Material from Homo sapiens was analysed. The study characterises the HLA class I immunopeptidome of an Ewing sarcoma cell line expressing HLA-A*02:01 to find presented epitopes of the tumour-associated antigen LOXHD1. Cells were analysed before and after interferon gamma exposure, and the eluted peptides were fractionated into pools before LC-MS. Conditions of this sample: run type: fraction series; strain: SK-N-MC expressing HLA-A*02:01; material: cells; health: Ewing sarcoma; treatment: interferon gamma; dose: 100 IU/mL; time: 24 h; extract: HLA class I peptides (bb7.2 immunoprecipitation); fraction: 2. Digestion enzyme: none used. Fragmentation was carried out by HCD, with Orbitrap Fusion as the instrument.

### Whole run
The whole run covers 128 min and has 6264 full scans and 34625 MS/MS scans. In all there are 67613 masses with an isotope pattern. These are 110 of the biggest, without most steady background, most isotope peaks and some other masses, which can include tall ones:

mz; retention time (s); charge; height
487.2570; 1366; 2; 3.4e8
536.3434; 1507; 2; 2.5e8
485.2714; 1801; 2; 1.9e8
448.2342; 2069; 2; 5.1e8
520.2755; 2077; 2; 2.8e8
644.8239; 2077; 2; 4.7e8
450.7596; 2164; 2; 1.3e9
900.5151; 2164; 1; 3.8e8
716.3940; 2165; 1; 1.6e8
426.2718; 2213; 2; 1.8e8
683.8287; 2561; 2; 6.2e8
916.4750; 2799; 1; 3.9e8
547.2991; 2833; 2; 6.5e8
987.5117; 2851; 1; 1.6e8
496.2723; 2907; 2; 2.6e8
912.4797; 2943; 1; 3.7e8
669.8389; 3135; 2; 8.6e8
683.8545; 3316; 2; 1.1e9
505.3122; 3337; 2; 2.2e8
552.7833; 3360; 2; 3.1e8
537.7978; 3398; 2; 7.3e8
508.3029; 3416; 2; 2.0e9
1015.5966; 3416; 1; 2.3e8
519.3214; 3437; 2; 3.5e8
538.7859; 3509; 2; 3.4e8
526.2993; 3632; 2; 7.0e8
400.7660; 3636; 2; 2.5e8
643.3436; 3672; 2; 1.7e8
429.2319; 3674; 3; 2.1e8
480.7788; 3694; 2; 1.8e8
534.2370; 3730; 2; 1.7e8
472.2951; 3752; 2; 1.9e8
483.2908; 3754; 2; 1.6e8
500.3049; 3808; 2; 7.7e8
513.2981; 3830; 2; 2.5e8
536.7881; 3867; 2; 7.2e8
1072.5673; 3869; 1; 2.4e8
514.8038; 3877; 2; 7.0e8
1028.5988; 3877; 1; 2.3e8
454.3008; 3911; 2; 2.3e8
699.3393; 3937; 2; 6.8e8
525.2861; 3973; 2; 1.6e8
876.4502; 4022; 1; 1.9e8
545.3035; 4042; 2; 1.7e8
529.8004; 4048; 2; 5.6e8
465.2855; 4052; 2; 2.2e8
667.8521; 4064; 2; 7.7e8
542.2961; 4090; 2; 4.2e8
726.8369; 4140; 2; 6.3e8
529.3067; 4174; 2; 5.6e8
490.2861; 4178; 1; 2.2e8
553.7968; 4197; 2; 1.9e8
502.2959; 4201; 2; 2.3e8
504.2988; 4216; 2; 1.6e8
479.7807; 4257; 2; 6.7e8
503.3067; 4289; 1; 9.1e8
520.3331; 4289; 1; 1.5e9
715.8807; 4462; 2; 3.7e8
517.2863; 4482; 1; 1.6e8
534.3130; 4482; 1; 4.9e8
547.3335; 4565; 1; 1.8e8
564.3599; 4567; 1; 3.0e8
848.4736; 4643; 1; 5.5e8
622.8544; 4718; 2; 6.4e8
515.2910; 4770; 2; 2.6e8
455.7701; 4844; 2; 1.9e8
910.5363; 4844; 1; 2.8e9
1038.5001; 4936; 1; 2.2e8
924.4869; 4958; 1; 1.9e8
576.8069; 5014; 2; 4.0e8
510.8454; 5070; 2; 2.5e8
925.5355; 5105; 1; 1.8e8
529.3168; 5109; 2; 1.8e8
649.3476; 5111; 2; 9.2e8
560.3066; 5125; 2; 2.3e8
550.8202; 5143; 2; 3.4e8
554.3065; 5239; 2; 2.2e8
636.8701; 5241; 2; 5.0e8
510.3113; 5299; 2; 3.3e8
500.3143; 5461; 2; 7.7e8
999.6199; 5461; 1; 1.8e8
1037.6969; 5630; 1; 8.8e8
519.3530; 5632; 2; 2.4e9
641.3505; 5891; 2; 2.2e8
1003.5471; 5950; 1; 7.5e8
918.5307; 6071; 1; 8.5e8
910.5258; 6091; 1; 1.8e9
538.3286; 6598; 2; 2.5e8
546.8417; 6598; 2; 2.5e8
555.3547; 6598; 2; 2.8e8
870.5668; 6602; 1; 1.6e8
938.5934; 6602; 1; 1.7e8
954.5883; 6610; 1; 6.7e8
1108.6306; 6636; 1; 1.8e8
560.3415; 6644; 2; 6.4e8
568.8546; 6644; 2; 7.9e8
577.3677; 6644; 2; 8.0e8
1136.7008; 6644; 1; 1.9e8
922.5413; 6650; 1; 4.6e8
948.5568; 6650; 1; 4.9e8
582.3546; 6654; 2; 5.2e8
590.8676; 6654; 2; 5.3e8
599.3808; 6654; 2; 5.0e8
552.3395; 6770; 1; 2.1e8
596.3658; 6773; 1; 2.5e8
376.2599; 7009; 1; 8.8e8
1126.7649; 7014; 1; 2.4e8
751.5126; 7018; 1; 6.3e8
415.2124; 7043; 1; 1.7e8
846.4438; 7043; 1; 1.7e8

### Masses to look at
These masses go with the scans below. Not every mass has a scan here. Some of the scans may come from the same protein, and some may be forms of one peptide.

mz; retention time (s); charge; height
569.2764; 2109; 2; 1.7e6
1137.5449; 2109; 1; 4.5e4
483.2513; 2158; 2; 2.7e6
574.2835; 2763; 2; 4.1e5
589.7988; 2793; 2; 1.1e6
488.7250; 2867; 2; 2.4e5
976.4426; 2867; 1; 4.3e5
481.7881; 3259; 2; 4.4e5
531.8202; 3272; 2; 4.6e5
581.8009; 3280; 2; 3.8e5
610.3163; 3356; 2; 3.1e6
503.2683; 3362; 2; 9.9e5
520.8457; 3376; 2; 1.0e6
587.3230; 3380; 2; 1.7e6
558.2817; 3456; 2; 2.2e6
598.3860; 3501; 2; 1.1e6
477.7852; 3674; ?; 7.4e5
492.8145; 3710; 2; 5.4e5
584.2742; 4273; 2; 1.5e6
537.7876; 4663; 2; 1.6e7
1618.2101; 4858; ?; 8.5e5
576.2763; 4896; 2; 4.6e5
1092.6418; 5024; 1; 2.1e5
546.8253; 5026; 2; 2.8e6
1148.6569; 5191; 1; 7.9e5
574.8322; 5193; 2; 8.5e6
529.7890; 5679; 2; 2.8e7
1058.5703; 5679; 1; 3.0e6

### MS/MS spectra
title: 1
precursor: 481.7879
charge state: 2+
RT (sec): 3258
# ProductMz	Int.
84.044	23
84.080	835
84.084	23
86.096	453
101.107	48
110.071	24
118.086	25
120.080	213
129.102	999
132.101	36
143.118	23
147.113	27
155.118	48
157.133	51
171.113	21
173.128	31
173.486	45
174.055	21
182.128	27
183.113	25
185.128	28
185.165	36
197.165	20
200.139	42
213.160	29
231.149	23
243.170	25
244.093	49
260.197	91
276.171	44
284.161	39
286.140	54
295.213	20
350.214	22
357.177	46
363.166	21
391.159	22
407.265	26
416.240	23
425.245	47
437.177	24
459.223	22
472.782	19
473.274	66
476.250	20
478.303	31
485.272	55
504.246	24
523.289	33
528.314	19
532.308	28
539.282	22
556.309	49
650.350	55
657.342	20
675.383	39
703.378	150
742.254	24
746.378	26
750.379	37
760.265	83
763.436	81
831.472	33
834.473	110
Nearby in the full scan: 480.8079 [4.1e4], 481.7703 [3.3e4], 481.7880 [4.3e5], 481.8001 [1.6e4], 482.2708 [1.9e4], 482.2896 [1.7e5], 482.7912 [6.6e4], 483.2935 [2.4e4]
Assigned peaks: [(132.101, "y1"), (260.197, "y2"), (407.265, "y3"), (478.303, "y4"), (650.350, "y6"), (763.436, "y7"), (834.473, "y8"), (200.139, "b2"), (485.272, "b5"), (556.309, "b6"), (703.378, "b7"), (831.472, "b8"), (416.240, "b8^2"), (243.170, "y2-17"), (182.128, "b2-18"), (183.113, "b2-17"), (295.213, "b3-18"), (539.282, "b6-17"), (101.107, "a1"), (528.314, "a6"), (675.383, "a7"), (472.782, "precursor-18^2"), (473.274, "precursor-17^2"), (244.093, "int. GDA"), (286.140, "int. LGD"), (357.177, "int. ALGD"), (391.159, "int. GDAF"), (84.080, "K-17 immonium"), (86.096, "L/I immonium"), (120.080, "F immonium")]
Best match: KALGDAFKL
Probability: 99%

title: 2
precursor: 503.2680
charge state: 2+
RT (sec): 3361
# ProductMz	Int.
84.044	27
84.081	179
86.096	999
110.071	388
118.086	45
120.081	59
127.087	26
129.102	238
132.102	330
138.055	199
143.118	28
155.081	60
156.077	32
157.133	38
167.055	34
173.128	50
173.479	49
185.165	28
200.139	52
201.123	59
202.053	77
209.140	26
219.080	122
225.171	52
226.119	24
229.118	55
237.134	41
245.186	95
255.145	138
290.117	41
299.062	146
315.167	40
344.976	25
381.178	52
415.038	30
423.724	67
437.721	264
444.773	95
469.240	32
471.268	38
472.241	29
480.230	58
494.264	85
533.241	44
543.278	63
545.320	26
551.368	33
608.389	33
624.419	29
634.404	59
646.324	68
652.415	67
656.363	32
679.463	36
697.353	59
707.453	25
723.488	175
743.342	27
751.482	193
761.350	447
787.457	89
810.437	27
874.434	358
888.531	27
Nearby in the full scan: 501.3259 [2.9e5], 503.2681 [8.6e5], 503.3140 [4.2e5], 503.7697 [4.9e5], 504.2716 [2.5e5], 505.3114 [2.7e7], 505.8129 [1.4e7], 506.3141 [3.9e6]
Assigned peaks: [(132.102, "y1"), (245.186, "y2"), (787.457, "y7"), (219.080, "b2"), (290.117, "b3"), (533.241, "b5"), (646.324, "b6"), (761.350, "b7"), (381.178, "b7^2"), (874.434, "b8"), (437.721, "b8^2"), (155.081, "b2-64"), (226.119, "b3-64"), (469.240, "b5-64"), (697.353, "b7-64"), (743.342, "b7-18"), (810.437, "b8-64"), (471.268, "precursor-64^2"), (494.264, "precursor-18^2"), (200.139, "int. AK"), (201.123, "int. DI-28"), (229.118, "int. DI"), (315.167, "int. AKD"), (472.241, "int. KDID"), (84.081, "K-17 immonium"), (86.096, "L/I immonium")]
Best match: AM(+15.99)AKDIDLL
Probability: 99%

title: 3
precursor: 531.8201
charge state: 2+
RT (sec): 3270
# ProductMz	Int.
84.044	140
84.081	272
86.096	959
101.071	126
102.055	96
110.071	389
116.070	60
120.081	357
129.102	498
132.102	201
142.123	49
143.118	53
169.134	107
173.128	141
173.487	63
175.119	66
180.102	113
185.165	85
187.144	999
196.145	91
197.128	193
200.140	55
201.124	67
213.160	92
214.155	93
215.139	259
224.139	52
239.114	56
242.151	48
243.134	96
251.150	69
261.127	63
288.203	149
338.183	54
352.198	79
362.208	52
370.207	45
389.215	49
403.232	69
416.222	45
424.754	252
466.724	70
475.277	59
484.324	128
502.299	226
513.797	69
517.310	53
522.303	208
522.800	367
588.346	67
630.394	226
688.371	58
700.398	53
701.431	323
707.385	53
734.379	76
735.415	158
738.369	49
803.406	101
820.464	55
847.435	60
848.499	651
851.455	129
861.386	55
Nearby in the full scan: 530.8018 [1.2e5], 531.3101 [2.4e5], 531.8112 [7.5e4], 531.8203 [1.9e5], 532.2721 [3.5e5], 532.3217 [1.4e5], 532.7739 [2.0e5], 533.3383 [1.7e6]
Assigned peaks: [(132.102, "y1"), (288.203, "y2"), (403.232, "y3"), (502.299, "y4"), (630.394, "y5"), (701.431, "y6"), (848.499, "y7"), (424.754, "y7^2"), (215.139, "b2"), (362.208, "b3"), (197.128, "b2-18"), (187.144, "a2"), (200.140, "int. AK"), (84.081, "K-17 immonium"), (86.096, "L/I immonium"), (120.081, "F immonium")]
Best match: TIFAKVDRL
Probability: 99%

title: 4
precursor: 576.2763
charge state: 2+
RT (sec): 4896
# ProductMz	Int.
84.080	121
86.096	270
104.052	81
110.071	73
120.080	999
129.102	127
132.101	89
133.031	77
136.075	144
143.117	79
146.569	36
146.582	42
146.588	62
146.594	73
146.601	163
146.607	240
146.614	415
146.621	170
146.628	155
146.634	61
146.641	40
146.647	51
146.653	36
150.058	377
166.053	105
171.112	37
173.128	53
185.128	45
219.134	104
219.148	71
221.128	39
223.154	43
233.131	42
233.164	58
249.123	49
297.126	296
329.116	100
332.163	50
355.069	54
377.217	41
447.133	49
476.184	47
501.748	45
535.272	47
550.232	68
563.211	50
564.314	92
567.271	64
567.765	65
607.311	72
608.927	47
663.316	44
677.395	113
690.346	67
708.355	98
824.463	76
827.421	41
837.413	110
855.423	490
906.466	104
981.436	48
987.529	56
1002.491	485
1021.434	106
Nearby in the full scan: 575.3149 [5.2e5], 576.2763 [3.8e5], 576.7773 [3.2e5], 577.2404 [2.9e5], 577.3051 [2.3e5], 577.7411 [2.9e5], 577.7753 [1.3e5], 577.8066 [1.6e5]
Assigned peaks: [(150.058, "y1"), (297.126, "y2"), (377.217, "b3"), (607.311, "b5"), (708.355, "b6"), (855.423, "b7"), (1002.491, "b8"), (501.748, "b8^2"), (690.346, "b6-18"), (837.413, "b7-18"), (567.271, "precursor-18^2"), (567.765, "precursor-17^2"), (221.128, "int. TF-28"), (249.123, "int. TF"), (84.080, "K-17 immonium"), (104.052, "M immonium"), (120.080, "F immonium")]
Best match: KTFTETFFM
Probability: 99%

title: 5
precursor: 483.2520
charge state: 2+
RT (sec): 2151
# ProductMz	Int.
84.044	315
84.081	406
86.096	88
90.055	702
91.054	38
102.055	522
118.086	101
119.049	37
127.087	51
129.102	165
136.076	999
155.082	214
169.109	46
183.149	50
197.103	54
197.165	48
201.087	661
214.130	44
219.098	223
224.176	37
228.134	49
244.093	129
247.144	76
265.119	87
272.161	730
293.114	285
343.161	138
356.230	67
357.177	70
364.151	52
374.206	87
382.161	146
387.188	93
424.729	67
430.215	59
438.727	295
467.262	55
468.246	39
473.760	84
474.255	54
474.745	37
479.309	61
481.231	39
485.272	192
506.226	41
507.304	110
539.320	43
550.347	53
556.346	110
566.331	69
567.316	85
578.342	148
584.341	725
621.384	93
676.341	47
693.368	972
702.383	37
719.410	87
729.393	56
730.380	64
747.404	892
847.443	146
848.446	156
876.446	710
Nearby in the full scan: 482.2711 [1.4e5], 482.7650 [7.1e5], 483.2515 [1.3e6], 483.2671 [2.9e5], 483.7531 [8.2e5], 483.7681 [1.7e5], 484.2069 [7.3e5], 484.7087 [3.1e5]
Assigned peaks: [(90.055, "y1"), (219.098, "y2"), (382.161, "y3"), (481.231, "y4"), (356.230, "b3"), (485.272, "b4"), (584.341, "b5"), (747.404, "b6"), (374.206, "b6^2"), (876.446, "b7"), (438.727, "b7^2"), (201.087, "y2-18"), (364.151, "y3-18"), (224.176, "b2-18"), (467.262, "b4-18"), (468.246, "b4-17"), (566.331, "b5-18"), (567.316, "b5-17"), (729.393, "b6-18"), (730.380, "b6-17"), (430.215, "b7-17^2"), (556.346, "a5"), (719.410, "a6"), (228.134, "int. LN"), (244.093, "int. NE"), (265.119, "int. YE-28"), (293.114, "int. YE"), (343.161, "int. NEV"), (357.177, "int. LNE"), (506.226, "int. NEVY"), (84.044, "E-18 immonium"), (84.081, "K-17 immonium"), (86.096, "L/I immonium"), (102.055, "E immonium"), (136.076, "Y immonium")]
Best match: KLNEVYEA
Probability: 99%

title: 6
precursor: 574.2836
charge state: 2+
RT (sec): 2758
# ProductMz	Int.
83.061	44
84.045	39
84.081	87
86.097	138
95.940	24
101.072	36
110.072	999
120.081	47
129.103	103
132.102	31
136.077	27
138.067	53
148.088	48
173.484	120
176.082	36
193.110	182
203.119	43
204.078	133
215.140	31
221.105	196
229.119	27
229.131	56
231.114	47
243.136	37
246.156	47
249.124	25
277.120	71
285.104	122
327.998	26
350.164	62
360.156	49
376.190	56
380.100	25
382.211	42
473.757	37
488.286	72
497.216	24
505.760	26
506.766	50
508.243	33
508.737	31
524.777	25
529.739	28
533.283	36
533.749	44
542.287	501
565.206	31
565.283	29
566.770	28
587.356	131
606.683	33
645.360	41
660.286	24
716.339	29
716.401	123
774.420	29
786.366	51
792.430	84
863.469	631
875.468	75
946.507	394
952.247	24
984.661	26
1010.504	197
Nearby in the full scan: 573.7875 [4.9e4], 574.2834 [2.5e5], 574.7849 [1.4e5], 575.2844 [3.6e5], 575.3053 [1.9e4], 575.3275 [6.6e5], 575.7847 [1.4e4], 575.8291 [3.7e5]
Assigned peaks: [(246.156, "y2"), (488.286, "y4"), (587.356, "y5"), (716.401, "y6"), (863.469, "y7"), (1010.504, "y8"), (505.760, "y8^2"), (285.104, "b2"), (660.286, "b5"), (229.131, "y2-17"), (946.507, "y8-64"), (473.757, "y8-64^2"), (221.105, "b2-64"), (497.216, "b4-64"), (542.287, "precursor-64^2"), (565.283, "precursor-18^2"), (215.140, "int. LE-28"), (229.119, "int. EV"), (243.136, "int. LE"), (249.124, "int. FE-28"), (277.120, "int. FE"), (376.190, "int. FEV"), (84.045, "E-18 immonium"), (86.097, "L/I immonium"), (110.072, "H immonium"), (120.081, "F immonium")]
Best match: HM(+15.99)FEVLERA
Probability: 99%

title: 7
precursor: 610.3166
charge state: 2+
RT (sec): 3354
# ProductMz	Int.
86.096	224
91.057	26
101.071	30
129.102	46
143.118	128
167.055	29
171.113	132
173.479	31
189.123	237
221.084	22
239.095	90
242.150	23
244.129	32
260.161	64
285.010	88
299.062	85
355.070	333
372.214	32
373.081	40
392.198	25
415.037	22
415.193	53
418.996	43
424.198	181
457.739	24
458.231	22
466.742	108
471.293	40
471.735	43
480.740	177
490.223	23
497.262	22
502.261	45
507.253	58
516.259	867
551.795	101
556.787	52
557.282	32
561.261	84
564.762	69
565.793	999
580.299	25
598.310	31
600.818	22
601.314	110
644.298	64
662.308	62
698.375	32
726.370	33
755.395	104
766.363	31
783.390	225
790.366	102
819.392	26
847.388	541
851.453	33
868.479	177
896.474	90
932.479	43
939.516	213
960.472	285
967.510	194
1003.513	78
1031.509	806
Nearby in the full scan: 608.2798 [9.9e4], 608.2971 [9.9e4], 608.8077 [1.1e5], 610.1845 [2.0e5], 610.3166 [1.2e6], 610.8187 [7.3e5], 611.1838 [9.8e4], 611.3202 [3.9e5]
Assigned peaks: [(189.123, "y2"), (260.161, "y3"), (490.223, "b3"), (561.261, "b4"), (662.308, "b5"), (790.366, "b6"), (847.388, "b7"), (424.198, "b7^2"), (960.472, "b8"), (480.740, "b8^2"), (1031.509, "b9"), (516.259, "b9^2"), (565.793, "b10^2"), (171.113, "y2-18"), (242.150, "y3-18"), (497.262, "b4-64"), (598.310, "b5-64"), (644.298, "b5-18"), (726.370, "b6-64"), (783.390, "b7-64"), (415.193, "b7-18^2"), (896.474, "b8-64"), (471.735, "b8-18^2"), (967.510, "b9-64"), (507.253, "b9-18^2"), (556.787, "b10-18^2"), (557.282, "b10-17^2"), (819.392, "a7"), (932.479, "a8"), (1003.513, "a9"), (601.314, "precursor-18^2"), (86.096, "L/I immonium"), (101.071, "Q immonium")]
Best match: RM(+15.99)WATQGLAVA
Probability: 98%

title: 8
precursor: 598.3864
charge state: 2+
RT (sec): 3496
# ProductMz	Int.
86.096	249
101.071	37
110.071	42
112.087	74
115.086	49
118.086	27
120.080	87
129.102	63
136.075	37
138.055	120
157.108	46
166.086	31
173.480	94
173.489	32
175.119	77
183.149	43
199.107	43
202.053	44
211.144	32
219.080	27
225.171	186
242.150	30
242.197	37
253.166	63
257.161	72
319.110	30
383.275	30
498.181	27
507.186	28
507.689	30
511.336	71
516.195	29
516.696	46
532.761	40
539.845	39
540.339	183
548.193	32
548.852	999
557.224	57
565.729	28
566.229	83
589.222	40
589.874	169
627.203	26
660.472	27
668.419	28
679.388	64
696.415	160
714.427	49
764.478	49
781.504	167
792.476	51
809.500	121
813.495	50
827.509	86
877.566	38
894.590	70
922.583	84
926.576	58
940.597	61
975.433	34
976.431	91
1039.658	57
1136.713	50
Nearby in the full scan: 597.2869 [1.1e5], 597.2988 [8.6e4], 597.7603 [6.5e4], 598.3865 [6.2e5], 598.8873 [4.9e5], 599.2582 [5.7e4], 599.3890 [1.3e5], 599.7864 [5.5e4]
Assigned peaks: [(118.086, "y1"), (813.495, "y7"), (926.576, "y8"), (1039.658, "y9"), (383.275, "b3"), (511.336, "b4"), (696.415, "b6"), (809.500, "b7"), (922.583, "b8"), (539.845, "b9^2"), (257.161, "y2-17"), (253.166, "b2-17"), (679.388, "b6-17"), (792.476, "b7-17"), (242.197, "a2"), (668.419, "a6"), (781.504, "a7"), (894.590, "a8"), (589.874, "precursor-17^2"), (86.096, "L/I immonium"), (101.071, "Q immonium"), (112.087, "R-17 immonium")]
Best match: RIIQQGLIRV
Probability: 99%

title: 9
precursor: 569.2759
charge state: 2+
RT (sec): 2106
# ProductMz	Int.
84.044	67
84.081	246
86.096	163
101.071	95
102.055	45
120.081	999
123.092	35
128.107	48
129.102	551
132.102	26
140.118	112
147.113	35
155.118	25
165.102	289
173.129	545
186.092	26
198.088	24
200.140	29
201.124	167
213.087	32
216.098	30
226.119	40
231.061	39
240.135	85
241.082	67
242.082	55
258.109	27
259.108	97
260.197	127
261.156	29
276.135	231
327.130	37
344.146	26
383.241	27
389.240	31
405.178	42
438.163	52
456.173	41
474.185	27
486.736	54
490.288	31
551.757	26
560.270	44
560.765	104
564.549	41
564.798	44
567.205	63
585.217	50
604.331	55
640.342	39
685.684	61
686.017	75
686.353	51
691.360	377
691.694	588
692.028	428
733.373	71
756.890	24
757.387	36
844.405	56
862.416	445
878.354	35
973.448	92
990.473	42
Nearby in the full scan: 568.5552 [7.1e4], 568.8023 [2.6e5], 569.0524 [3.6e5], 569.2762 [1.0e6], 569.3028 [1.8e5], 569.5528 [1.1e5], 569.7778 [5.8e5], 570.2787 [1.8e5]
Assigned peaks: [(132.102, "y1"), (260.197, "y2"), (389.240, "y3"), (490.288, "y4"), (604.331, "y5"), (733.373, "y6"), (862.416, "y7"), (990.473, "y8"), (276.135, "b2"), (405.178, "b3"), (878.354, "b7"), (844.405, "y7-18"), (973.448, "y8-17"), (486.736, "y8-18^2"), (259.108, "b2-17"), (560.270, "precursor-18^2"), (560.765, "precursor-17^2"), (474.185, "int. EENT"), (84.044, "E-18 immonium"), (84.081, "K-17 immonium"), (86.096, "L/I immonium"), (101.071, "Q immonium"), (102.055, "E immonium"), (120.081, "F immonium")]
Best match: FQEENTEKL
Probability: 99%

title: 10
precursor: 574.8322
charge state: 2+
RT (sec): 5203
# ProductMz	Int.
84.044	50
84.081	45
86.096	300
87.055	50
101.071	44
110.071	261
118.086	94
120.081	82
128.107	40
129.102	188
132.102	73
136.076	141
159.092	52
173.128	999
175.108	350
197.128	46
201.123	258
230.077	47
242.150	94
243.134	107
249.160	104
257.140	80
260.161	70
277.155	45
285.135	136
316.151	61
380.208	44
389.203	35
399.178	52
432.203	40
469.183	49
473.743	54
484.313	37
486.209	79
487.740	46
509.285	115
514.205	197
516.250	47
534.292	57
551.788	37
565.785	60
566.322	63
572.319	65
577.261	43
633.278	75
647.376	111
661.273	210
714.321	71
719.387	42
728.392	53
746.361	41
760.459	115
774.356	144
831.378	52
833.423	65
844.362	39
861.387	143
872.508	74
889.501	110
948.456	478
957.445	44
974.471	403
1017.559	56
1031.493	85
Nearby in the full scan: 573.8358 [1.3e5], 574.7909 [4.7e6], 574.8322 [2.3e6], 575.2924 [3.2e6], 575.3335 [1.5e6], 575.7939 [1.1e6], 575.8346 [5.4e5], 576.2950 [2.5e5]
Assigned peaks: [(132.102, "y1"), (260.161, "y2"), (389.203, "y3"), (872.508, "y7"), (277.155, "b2"), (534.292, "b4"), (647.376, "b5"), (760.459, "b6"), (889.501, "b7"), (1017.559, "b8"), (509.285, "b8^2"), (242.150, "y2-18"), (243.134, "y2-17"), (249.160, "a2"), (566.322, "precursor-17^2"), (484.313, "int. LKEI"), (84.044, "E-18 immonium"), (84.081, "K-17 immonium"), (86.096, "L/I immonium"), (101.071, "Q immonium"), (136.076, "Y immonium")]
Best match: YLKEILEQL
Probability: 99%
Apparently also in the isolation window: SLDNFHFIGV/2 at m/z 574.79, with y1 118.086, y2 175.108, b2 201.123, b3 316.151, y5 572.319, b5 577.261, b6 714.321, y6 719.387, b7 861.387, y8 948.456, b8 974.471, b9 1031.493

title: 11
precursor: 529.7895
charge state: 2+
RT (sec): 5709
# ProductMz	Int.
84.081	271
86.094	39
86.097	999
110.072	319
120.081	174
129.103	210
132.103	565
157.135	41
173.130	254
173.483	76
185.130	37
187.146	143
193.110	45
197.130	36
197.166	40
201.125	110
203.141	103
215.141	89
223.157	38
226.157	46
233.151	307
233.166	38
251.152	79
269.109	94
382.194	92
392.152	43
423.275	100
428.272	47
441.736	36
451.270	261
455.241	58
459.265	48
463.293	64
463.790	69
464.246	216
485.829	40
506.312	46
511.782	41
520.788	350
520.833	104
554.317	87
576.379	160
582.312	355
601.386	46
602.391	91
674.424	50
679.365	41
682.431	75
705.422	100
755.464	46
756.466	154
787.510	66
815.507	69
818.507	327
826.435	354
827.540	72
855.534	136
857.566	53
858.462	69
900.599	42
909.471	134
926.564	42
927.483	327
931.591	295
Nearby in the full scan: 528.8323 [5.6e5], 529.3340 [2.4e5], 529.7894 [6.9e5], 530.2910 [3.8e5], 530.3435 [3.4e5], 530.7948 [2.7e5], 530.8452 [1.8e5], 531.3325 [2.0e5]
Assigned peaks: [(132.103, "y1"), (233.151, "y2"), (858.462, "y7"), (201.125, "b2"), (451.270, "b4"), (582.312, "b5"), (679.365, "b6"), (826.435, "b7"), (927.483, "b8"), (464.246, "b8^2"), (215.141, "y2-18"), (459.265, "y4-18"), (909.471, "b8-18"), (455.241, "b8-18^2"), (173.130, "a2"), (423.275, "a4"), (554.317, "a5"), (520.788, "precursor-18^2"), (223.157, "int. LH-28"), (251.152, "int. LH"), (269.109, "int. HM"), (382.194, "int. LHM"), (86.097, "L/I immonium"), (110.072, "H immonium"), (120.081, "F immonium")]
Best match: SLLHMPFTI
Probability: 99%

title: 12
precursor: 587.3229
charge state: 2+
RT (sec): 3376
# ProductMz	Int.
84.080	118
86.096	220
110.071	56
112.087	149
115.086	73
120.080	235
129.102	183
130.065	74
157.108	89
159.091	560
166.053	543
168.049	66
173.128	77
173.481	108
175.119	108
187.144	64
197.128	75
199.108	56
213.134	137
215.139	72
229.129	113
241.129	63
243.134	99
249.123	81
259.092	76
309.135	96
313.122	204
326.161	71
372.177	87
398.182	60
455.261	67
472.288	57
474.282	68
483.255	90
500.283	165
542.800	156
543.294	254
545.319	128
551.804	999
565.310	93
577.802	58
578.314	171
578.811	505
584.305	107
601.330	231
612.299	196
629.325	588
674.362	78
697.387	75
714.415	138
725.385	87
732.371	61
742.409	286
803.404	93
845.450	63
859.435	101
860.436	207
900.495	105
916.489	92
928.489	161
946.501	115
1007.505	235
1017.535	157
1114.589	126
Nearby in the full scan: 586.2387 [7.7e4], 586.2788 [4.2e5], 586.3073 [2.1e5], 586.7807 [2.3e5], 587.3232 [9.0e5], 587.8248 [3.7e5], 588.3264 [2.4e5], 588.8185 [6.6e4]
Assigned peaks: [(545.319, "y4"), (674.362, "y5"), (803.404, "y6"), (916.489, "y7"), (1017.535, "y8"), (500.283, "b4"), (629.325, "b5"), (742.409, "b6"), (928.489, "b7"), (542.800, "b8^2"), (229.129, "y2-17"), (241.129, "b2-17"), (483.255, "b4-17"), (612.299, "b5-17"), (725.385, "b6-17"), (472.288, "a4"), (601.330, "a5"), (714.415, "a6"), (900.495, "a7"), (578.314, "precursor-18^2"), (578.811, "precursor-17^2"), (372.177, "int. LEE"), (86.096, "L/I immonium"), (112.087, "R-17 immonium"), (159.091, "W immonium")]
Best match: RTLEEIWRA
Probability: 99%

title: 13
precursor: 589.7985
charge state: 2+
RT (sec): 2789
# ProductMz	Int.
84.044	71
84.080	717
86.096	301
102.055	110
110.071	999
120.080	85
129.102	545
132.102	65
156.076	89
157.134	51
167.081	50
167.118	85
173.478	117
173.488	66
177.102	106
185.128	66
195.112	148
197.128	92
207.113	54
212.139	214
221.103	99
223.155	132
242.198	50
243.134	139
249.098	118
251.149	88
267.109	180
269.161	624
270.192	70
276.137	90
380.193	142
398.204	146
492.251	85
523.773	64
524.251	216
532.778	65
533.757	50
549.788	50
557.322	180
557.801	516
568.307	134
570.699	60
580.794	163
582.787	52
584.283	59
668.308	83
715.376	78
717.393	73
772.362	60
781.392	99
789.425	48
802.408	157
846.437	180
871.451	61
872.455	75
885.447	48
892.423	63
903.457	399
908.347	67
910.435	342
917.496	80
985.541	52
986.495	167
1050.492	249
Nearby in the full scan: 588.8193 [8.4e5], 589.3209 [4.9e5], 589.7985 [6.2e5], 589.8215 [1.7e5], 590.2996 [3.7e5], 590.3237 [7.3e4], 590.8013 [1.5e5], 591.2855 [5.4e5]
Assigned peaks: [(132.102, "y1"), (269.161, "y2"), (398.204, "y3"), (568.307, "y5"), (715.376, "y6"), (802.408, "y7"), (903.457, "y8"), (1050.492, "y9"), (276.137, "b2"), (668.308, "b6"), (781.392, "b7"), (910.435, "b8"), (524.251, "b9^2"), (251.149, "y2-18"), (380.193, "y3-18"), (885.447, "y8-18"), (986.495, "y9-64"), (212.139, "b2-64"), (717.393, "b7-64"), (846.437, "b8-64"), (892.423, "b8-18"), (557.801, "precursor-64^2"), (580.794, "precursor-18^2"), (243.134, "int. IE"), (249.098, "int. EH-18"), (267.109, "int. EH"), (84.044, "E-18 immonium"), (84.080, "K-17 immonium"), (86.096, "L/I immonium"), (102.055, "E immonium"), (110.071, "H immonium"), (120.080, "F immonium")]
Best match: KM(+15.99)TSFGIEHI
Probability: 99%

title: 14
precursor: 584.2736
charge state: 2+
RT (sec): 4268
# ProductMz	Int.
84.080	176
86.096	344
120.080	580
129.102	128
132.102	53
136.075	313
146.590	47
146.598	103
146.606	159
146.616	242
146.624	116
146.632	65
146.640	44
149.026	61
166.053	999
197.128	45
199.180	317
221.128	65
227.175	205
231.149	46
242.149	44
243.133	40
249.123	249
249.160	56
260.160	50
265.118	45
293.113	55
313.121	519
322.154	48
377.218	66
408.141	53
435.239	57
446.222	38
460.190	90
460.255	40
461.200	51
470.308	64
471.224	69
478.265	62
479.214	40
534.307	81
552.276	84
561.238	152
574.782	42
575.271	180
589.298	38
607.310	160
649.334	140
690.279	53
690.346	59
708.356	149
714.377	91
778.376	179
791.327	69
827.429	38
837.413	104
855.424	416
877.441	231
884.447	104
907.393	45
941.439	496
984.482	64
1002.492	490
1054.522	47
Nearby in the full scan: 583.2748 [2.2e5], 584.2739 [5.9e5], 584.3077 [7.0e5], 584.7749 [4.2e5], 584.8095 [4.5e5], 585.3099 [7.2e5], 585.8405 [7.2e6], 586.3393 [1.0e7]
Relative to scan 4, the neutral mass is about 15.99 Da heavier. Recurring here: scan 4's b3, b5, b6, b7 and b8. Moved by the same mass: scan 4's y1 to 166.053, y2 to 313.121.
Assigned peaks: [(166.053, "y1"), (313.121, "y2"), (460.190, "y3"), (561.238, "y4"), (690.279, "y5"), (791.327, "y6"), (377.218, "b3"), (478.265, "b4"), (607.310, "b5"), (708.356, "b6"), (855.424, "b7"), (1002.492, "b8"), (249.123, "y2-64"), (460.255, "b4-18"), (589.298, "b5-18"), (690.346, "b6-18"), (837.413, "b7-18"), (984.482, "b8-18"), (827.429, "a7"), (552.276, "precursor-64^2"), (575.271, "precursor-18^2"), (479.214, "int. TFTE"), (84.080, "K-17 immonium"), (120.080, "F immonium")]
Best match: KTFTETFFM(+15.99)
Probability: 99%

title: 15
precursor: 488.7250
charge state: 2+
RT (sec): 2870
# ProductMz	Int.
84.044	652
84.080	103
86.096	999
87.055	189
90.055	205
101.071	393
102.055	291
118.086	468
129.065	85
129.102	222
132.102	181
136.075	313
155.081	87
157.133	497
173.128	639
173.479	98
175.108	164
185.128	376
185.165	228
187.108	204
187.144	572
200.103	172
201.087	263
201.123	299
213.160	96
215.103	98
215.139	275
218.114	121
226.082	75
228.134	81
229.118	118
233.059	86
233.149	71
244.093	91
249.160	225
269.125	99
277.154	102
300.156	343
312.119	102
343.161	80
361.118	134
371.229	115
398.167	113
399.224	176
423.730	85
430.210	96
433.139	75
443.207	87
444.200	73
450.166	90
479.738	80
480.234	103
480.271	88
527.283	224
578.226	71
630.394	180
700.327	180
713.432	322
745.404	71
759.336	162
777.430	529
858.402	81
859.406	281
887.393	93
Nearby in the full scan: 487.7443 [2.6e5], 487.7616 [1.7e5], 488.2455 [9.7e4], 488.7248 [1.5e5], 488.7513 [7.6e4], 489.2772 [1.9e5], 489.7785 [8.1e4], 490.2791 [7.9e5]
Assigned peaks: [(90.055, "y1"), (218.114, "y2"), (450.166, "y4"), (578.226, "y5"), (185.128, "b2"), (300.156, "b3"), (399.224, "b4"), (527.283, "b5"), (759.336, "b7"), (887.393, "b8"), (200.103, "y2-18"), (201.087, "y2-17"), (433.139, "y4-17"), (157.133, "a2"), (371.229, "a4"), (343.161, "int. DVQ"), (361.118, "int. QCE"), (84.044, "E-18 immonium"), (86.096, "L/I immonium"), (101.071, "Q immonium"), (102.055, "E immonium")]
Best match: ALDVQCEQA
Probability: 99%

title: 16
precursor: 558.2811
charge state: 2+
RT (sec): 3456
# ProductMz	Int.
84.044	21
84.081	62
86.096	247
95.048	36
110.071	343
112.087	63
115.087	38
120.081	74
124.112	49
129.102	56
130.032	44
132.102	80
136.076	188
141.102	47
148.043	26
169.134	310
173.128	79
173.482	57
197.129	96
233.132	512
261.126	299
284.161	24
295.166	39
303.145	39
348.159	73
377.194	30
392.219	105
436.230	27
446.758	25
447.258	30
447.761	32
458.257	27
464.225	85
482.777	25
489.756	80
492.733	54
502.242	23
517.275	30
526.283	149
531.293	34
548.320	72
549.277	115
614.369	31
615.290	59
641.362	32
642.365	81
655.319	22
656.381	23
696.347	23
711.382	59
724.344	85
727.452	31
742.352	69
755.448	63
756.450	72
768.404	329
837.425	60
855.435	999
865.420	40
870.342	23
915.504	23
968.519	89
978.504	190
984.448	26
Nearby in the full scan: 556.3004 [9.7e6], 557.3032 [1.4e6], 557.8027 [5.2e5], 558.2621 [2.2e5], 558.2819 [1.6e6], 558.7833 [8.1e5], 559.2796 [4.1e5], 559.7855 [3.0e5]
Assigned peaks: [(132.102, "y1"), (295.166, "y2"), (392.219, "y3"), (548.320, "y4"), (711.382, "y5"), (768.404, "y6"), (855.435, "y7"), (968.519, "y8"), (261.126, "b2"), (348.159, "b3"), (724.344, "b6"), (492.733, "b8^2"), (531.293, "y4-17"), (837.425, "y7-18"), (197.129, "b2-64"), (284.161, "b3-64"), (233.132, "a2"), (696.347, "a6"), (526.283, "precursor-64^2"), (549.277, "precursor-18^2"), (377.194, "int. GYR"), (464.225, "int. SGYR"), (86.096, "L/I immonium"), (112.087, "R-17 immonium"), (136.076, "Y immonium")]
Best match: M(+15.99)LSGYRPYL
Probability: 99%

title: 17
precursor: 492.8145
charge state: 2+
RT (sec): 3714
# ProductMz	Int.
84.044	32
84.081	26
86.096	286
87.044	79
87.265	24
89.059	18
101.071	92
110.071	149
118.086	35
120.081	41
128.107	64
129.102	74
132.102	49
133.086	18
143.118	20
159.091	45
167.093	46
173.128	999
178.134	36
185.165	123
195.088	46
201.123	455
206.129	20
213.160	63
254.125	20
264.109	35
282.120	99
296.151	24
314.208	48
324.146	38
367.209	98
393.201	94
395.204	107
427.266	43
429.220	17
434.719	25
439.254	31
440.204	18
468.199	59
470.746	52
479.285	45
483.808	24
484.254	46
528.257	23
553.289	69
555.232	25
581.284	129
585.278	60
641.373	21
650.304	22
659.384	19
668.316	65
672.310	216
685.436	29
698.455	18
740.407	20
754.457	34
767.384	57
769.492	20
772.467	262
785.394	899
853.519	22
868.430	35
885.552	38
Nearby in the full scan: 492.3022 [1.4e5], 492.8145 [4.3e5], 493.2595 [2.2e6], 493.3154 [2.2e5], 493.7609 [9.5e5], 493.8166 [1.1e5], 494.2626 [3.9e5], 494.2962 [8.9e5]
Assigned peaks: [(132.102, "y1"), (685.436, "y6"), (772.467, "y7"), (885.552, "y8"), (213.160, "b2"), (641.373, "b6"), (754.457, "b7"), (853.519, "b8"), (427.266, "b8^2"), (185.165, "a2"), (483.808, "precursor-18^2"), (86.096, "L/I immonium")]
Best match: VLSNARLVL
Probability: 90%
Next best: VLSRLLGNL (prob. 5%)
Another sequence also explains some of the peaks.
Apparently also in the isolation window: TVLSGHWSV/2 at m/z 493.26, with y1 118.086, b2 201.123, b3 314.208, y4 528.257, y5 585.278, y6 672.310, y7 785.394, b8 868.430

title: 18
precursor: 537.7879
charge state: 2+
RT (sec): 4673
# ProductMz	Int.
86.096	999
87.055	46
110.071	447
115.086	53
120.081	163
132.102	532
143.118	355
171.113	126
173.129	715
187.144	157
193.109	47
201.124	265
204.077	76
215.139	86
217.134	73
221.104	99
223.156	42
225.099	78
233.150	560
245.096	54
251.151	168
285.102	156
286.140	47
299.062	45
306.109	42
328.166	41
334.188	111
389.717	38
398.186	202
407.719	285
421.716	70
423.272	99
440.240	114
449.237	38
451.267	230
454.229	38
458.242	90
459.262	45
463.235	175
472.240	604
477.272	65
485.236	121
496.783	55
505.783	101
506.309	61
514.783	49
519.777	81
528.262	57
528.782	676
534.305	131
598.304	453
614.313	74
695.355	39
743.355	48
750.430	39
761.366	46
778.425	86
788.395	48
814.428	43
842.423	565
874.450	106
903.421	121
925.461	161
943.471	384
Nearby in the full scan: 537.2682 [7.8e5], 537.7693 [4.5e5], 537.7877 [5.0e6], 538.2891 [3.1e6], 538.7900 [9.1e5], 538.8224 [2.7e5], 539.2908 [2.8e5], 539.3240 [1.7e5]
Against scan 11, this peptide measures about 16.00 Da heavier. The peaks in common include that scan's b2, b4, y1 and y2. Moved by the same mass, divided by the ion's charge: that scan's b5 to 598.304, b6 to 695.355, b7 to 842.423, b8 to 943.471, b8^2 to 472.240.
Assigned peaks: [(132.102, "y1"), (233.150, "y2"), (477.272, "y4"), (761.366, "y6"), (874.450, "y7"), (201.124, "b2"), (451.267, "b4"), (598.304, "b5"), (695.355, "b6"), (842.423, "b7"), (421.716, "b7^2"), (943.471, "b8"), (472.240, "b8^2"), (215.139, "y2-18"), (459.262, "y4-18"), (743.355, "y6-18"), (217.134, "b4-18^2"), (534.305, "b5-64"), (778.425, "b7-64"), (925.461, "b8-18"), (463.235, "b8-18^2"), (173.129, "a2"), (423.272, "a4"), (814.428, "a7"), (528.782, "precursor-18^2"), (223.156, "int. LH-28"), (245.096, "int. M(+15.99)P"), (251.151, "int. LH"), (285.102, "int. HM(+15.99)"), (398.186, "int. LHM(+15.99)"), (86.096, "L/I immonium"), (110.071, "H immonium"), (120.081, "F immonium")]
Best match: SLLHM(+15.99)PFTI
Probability: 99%

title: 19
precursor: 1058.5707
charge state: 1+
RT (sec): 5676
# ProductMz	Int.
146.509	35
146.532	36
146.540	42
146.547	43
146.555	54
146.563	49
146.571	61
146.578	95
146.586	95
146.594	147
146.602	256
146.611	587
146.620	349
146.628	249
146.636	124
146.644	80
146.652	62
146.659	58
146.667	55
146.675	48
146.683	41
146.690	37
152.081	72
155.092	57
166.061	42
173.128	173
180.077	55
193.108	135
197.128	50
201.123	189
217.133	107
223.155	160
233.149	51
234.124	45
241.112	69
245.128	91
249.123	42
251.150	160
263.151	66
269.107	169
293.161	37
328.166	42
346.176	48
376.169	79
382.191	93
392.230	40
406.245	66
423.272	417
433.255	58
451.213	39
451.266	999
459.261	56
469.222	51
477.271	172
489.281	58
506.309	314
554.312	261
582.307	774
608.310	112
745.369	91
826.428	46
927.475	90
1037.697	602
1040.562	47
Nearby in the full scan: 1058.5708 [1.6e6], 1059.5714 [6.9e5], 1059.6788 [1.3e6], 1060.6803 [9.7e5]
The same neutral mass as scan 11, in a different charge state. The peaks in common include scan 11's b2, b4, b5, b7, b8 and y2.
Assigned peaks: [(233.149, "y2"), (477.271, "y4"), (608.310, "y5"), (745.369, "y6"), (201.123, "b2"), (451.266, "b4"), (582.307, "b5"), (826.428, "b7"), (927.475, "b8"), (459.261, "y4-18"), (433.255, "b4-18"), (173.128, "a2"), (423.272, "a4"), (554.312, "a5"), (1040.562, "precursor-18"), (328.166, "int. PFT-18"), (346.176, "int. PFT"), (376.169, "int. MPF"), (382.191, "int. LHM")]
Best match: SLLHMPFTI
Probability: 99%

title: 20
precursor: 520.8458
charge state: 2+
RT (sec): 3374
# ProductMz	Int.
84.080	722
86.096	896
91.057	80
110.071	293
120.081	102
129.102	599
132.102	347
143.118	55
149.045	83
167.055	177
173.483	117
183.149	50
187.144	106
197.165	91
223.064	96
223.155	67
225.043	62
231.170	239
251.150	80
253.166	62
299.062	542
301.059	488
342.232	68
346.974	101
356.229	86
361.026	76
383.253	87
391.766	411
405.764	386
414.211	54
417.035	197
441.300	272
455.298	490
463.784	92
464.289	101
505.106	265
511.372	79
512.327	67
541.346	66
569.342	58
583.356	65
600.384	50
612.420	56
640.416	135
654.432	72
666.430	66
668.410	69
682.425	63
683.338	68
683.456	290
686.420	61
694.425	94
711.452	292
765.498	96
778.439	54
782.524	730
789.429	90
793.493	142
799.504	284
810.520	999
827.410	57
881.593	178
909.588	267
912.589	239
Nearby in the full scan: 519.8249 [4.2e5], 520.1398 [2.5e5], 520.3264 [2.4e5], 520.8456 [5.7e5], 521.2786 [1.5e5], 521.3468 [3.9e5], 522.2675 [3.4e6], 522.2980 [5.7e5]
Assigned peaks: [(132.102, "y1"), (231.170, "y2"), (686.420, "y6"), (799.504, "y7"), (912.589, "y8"), (511.372, "b4"), (640.416, "b5"), (711.452, "b6"), (356.229, "b6^2"), (810.520, "b7"), (405.764, "b7^2"), (909.588, "b8"), (455.298, "b8^2"), (668.410, "y6-18"), (694.425, "b6-17"), (793.493, "b7-17"), (612.420, "a5"), (683.456, "a6"), (782.524, "a7"), (881.593, "a8"), (512.327, "precursor-17^2"), (84.080, "K-17 immonium"), (86.096, "L/I immonium")]
Best match: KLLREAVVL
Probability: 99%

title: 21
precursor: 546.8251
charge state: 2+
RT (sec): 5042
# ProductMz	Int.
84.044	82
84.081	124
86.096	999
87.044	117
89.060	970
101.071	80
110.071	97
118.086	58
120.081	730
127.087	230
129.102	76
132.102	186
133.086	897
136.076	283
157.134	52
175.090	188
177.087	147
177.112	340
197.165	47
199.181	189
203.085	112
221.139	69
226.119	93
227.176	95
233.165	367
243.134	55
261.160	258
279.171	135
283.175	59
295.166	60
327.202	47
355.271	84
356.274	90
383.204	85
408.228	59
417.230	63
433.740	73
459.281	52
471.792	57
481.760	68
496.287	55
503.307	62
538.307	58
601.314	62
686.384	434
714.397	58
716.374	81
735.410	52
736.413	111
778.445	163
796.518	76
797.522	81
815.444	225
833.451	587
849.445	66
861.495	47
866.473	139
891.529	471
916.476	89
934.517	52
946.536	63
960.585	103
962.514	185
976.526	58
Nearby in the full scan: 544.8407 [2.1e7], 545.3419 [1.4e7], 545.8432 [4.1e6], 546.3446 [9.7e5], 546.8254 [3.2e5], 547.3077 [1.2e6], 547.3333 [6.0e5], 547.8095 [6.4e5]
Assigned peaks: [(132.102, "y1"), (383.204, "y3"), (496.287, "y4"), (866.473, "y7"), (433.740, "y7^2"), (227.176, "b2"), (849.445, "y7-17"), (199.181, "a2"), (538.307, "precursor-17^2"), (84.044, "E-18 immonium"), (86.096, "L/I immonium"), (101.071, "Q immonium"), (110.071, "H immonium")]
Best match: LIQELIHNL
Probability: 95%

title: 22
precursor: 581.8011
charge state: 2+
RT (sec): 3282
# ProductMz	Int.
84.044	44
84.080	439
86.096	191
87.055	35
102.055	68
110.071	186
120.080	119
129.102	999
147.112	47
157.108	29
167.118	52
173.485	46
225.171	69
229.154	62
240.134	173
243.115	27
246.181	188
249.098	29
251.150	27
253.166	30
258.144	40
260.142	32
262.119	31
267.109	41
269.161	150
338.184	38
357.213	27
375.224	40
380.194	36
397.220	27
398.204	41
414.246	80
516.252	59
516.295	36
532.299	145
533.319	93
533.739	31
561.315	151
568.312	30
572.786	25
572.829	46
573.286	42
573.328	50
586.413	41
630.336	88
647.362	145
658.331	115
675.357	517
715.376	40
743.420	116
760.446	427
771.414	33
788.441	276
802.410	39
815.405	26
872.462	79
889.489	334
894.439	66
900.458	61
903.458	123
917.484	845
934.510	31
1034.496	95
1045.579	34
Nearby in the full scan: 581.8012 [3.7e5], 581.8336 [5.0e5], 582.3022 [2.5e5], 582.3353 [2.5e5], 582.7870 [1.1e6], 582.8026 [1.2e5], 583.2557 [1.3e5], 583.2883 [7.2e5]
Against scan 13, the neutral mass is about 15.99 Da lighter. The peaks in common include that scan's y2, y3, y5, y6, y7 and y8. Moved by the same mass, divided by the ion's charge: scan 13's b2 to 260.142, b8 to 894.439, b9^2 to 516.252, y9 to 1034.496.
Assigned peaks: [(269.161, "y2"), (398.204, "y3"), (568.312, "y5"), (715.376, "y6"), (802.410, "y7"), (903.458, "y8"), (1034.496, "y9"), (260.142, "b2"), (894.439, "b8"), (516.252, "b9^2"), (251.150, "y2-18"), (380.194, "y3-18"), (243.115, "b2-17"), (573.286, "precursor-17^2"), (84.044, "E-18 immonium"), (84.080, "K-17 immonium"), (86.096, "L/I immonium"), (102.055, "E immonium"), (110.071, "H immonium"), (120.080, "F immonium")]
Best match: KMTSFGIEHI
Probability: 99%
Apparently also in the isolation window: RLGSFNLEKV/2 at m/z 581.83, with y2 246.181, y3 375.224, b4 414.246, b5 561.315, b6 675.357, b7 788.441, b8 917.484, b9 1045.579

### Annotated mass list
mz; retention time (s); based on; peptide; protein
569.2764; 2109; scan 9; FQEENTEKL; PSMD12
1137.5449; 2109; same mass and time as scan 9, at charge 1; FQEENTEKL; PSMD12
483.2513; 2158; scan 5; KLNEVYEA; PBRM1
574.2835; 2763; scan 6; HM(+15.99)FEVLERA; PBRM1
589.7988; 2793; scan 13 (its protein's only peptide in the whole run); KM(+15.99)TSFGIEHI; WNK3 (rests on one peptide)
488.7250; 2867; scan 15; ALDVQCEQA; TAP2
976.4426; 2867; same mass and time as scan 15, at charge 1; ALDVQCEQA; TAP2
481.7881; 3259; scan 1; KALGDAFKL; CCDC71L
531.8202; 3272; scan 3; TIFAKVDRL; PSMD12
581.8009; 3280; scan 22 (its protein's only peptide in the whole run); KMTSFGIEHI; WNK3 (rests on one peptide)
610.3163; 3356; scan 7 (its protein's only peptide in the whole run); RM(+15.99)WATQGLAVA; MANF (rests on one peptide)
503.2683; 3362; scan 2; AM(+15.99)AKDIDLL; PBRM1
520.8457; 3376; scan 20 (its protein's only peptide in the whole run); KLLREAVVL; KATNAL1 (rests on one peptide)
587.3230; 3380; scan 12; RTLEEIWRA; CCDC71L
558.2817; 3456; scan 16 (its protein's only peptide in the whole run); M(+15.99)LSGYRPYL; OSGIN2 (rests on one peptide)
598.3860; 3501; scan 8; RIIQQGLIRV; GATAD2A
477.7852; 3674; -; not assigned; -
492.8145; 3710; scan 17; VLSNARLVL; MIEF1
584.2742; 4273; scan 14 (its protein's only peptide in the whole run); KTFTETFFM(+15.99); RABGAP1L (rests on one peptide)
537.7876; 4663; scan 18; SLLHM(+15.99)PFTI; TAP2
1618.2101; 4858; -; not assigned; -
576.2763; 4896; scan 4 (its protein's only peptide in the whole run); KTFTETFFM; RABGAP1L (rests on one peptide)
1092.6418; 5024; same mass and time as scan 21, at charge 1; LIQELIHNL; PBRM1
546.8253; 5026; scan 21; LIQELIHNL; PBRM1
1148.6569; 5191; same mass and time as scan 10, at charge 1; YLKEILEQL; PBRM1
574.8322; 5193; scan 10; YLKEILEQL; PBRM1
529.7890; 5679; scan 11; SLLHMPFTI; TAP2
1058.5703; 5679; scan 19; SLLHMPFTI; TAP2

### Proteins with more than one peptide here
- Scans 1 and 12: 2 peptides of Coiled-coil domain-containing protein 71L (CCDC71L, Q8N9Z2). These scans cover residues 54-62 and 175-183 of its 235 residues.
- Scans 2, 5, 6, 10 and 21: 5 peptides of Protein polybromo-1 (PBRM1, Q86U86). These scans cover residues 181-189, 247-255, 661-668, 777-785 and 843-851 of its 1689 residues.
- Scans 3 and 9: 2 peptides of 26S proteasome non-ATPase regulatory subunit 12 (PSMD12, O00232). These scans cover residues 214-222 and 401-409 of its 456 residues.
- Scans 11, 15, 18 and 19: 2 peptides of Antigen peptide transporter 2 (TAP2, Q03519). These scans cover residues 296-304 and 636-644 of its 686 residues.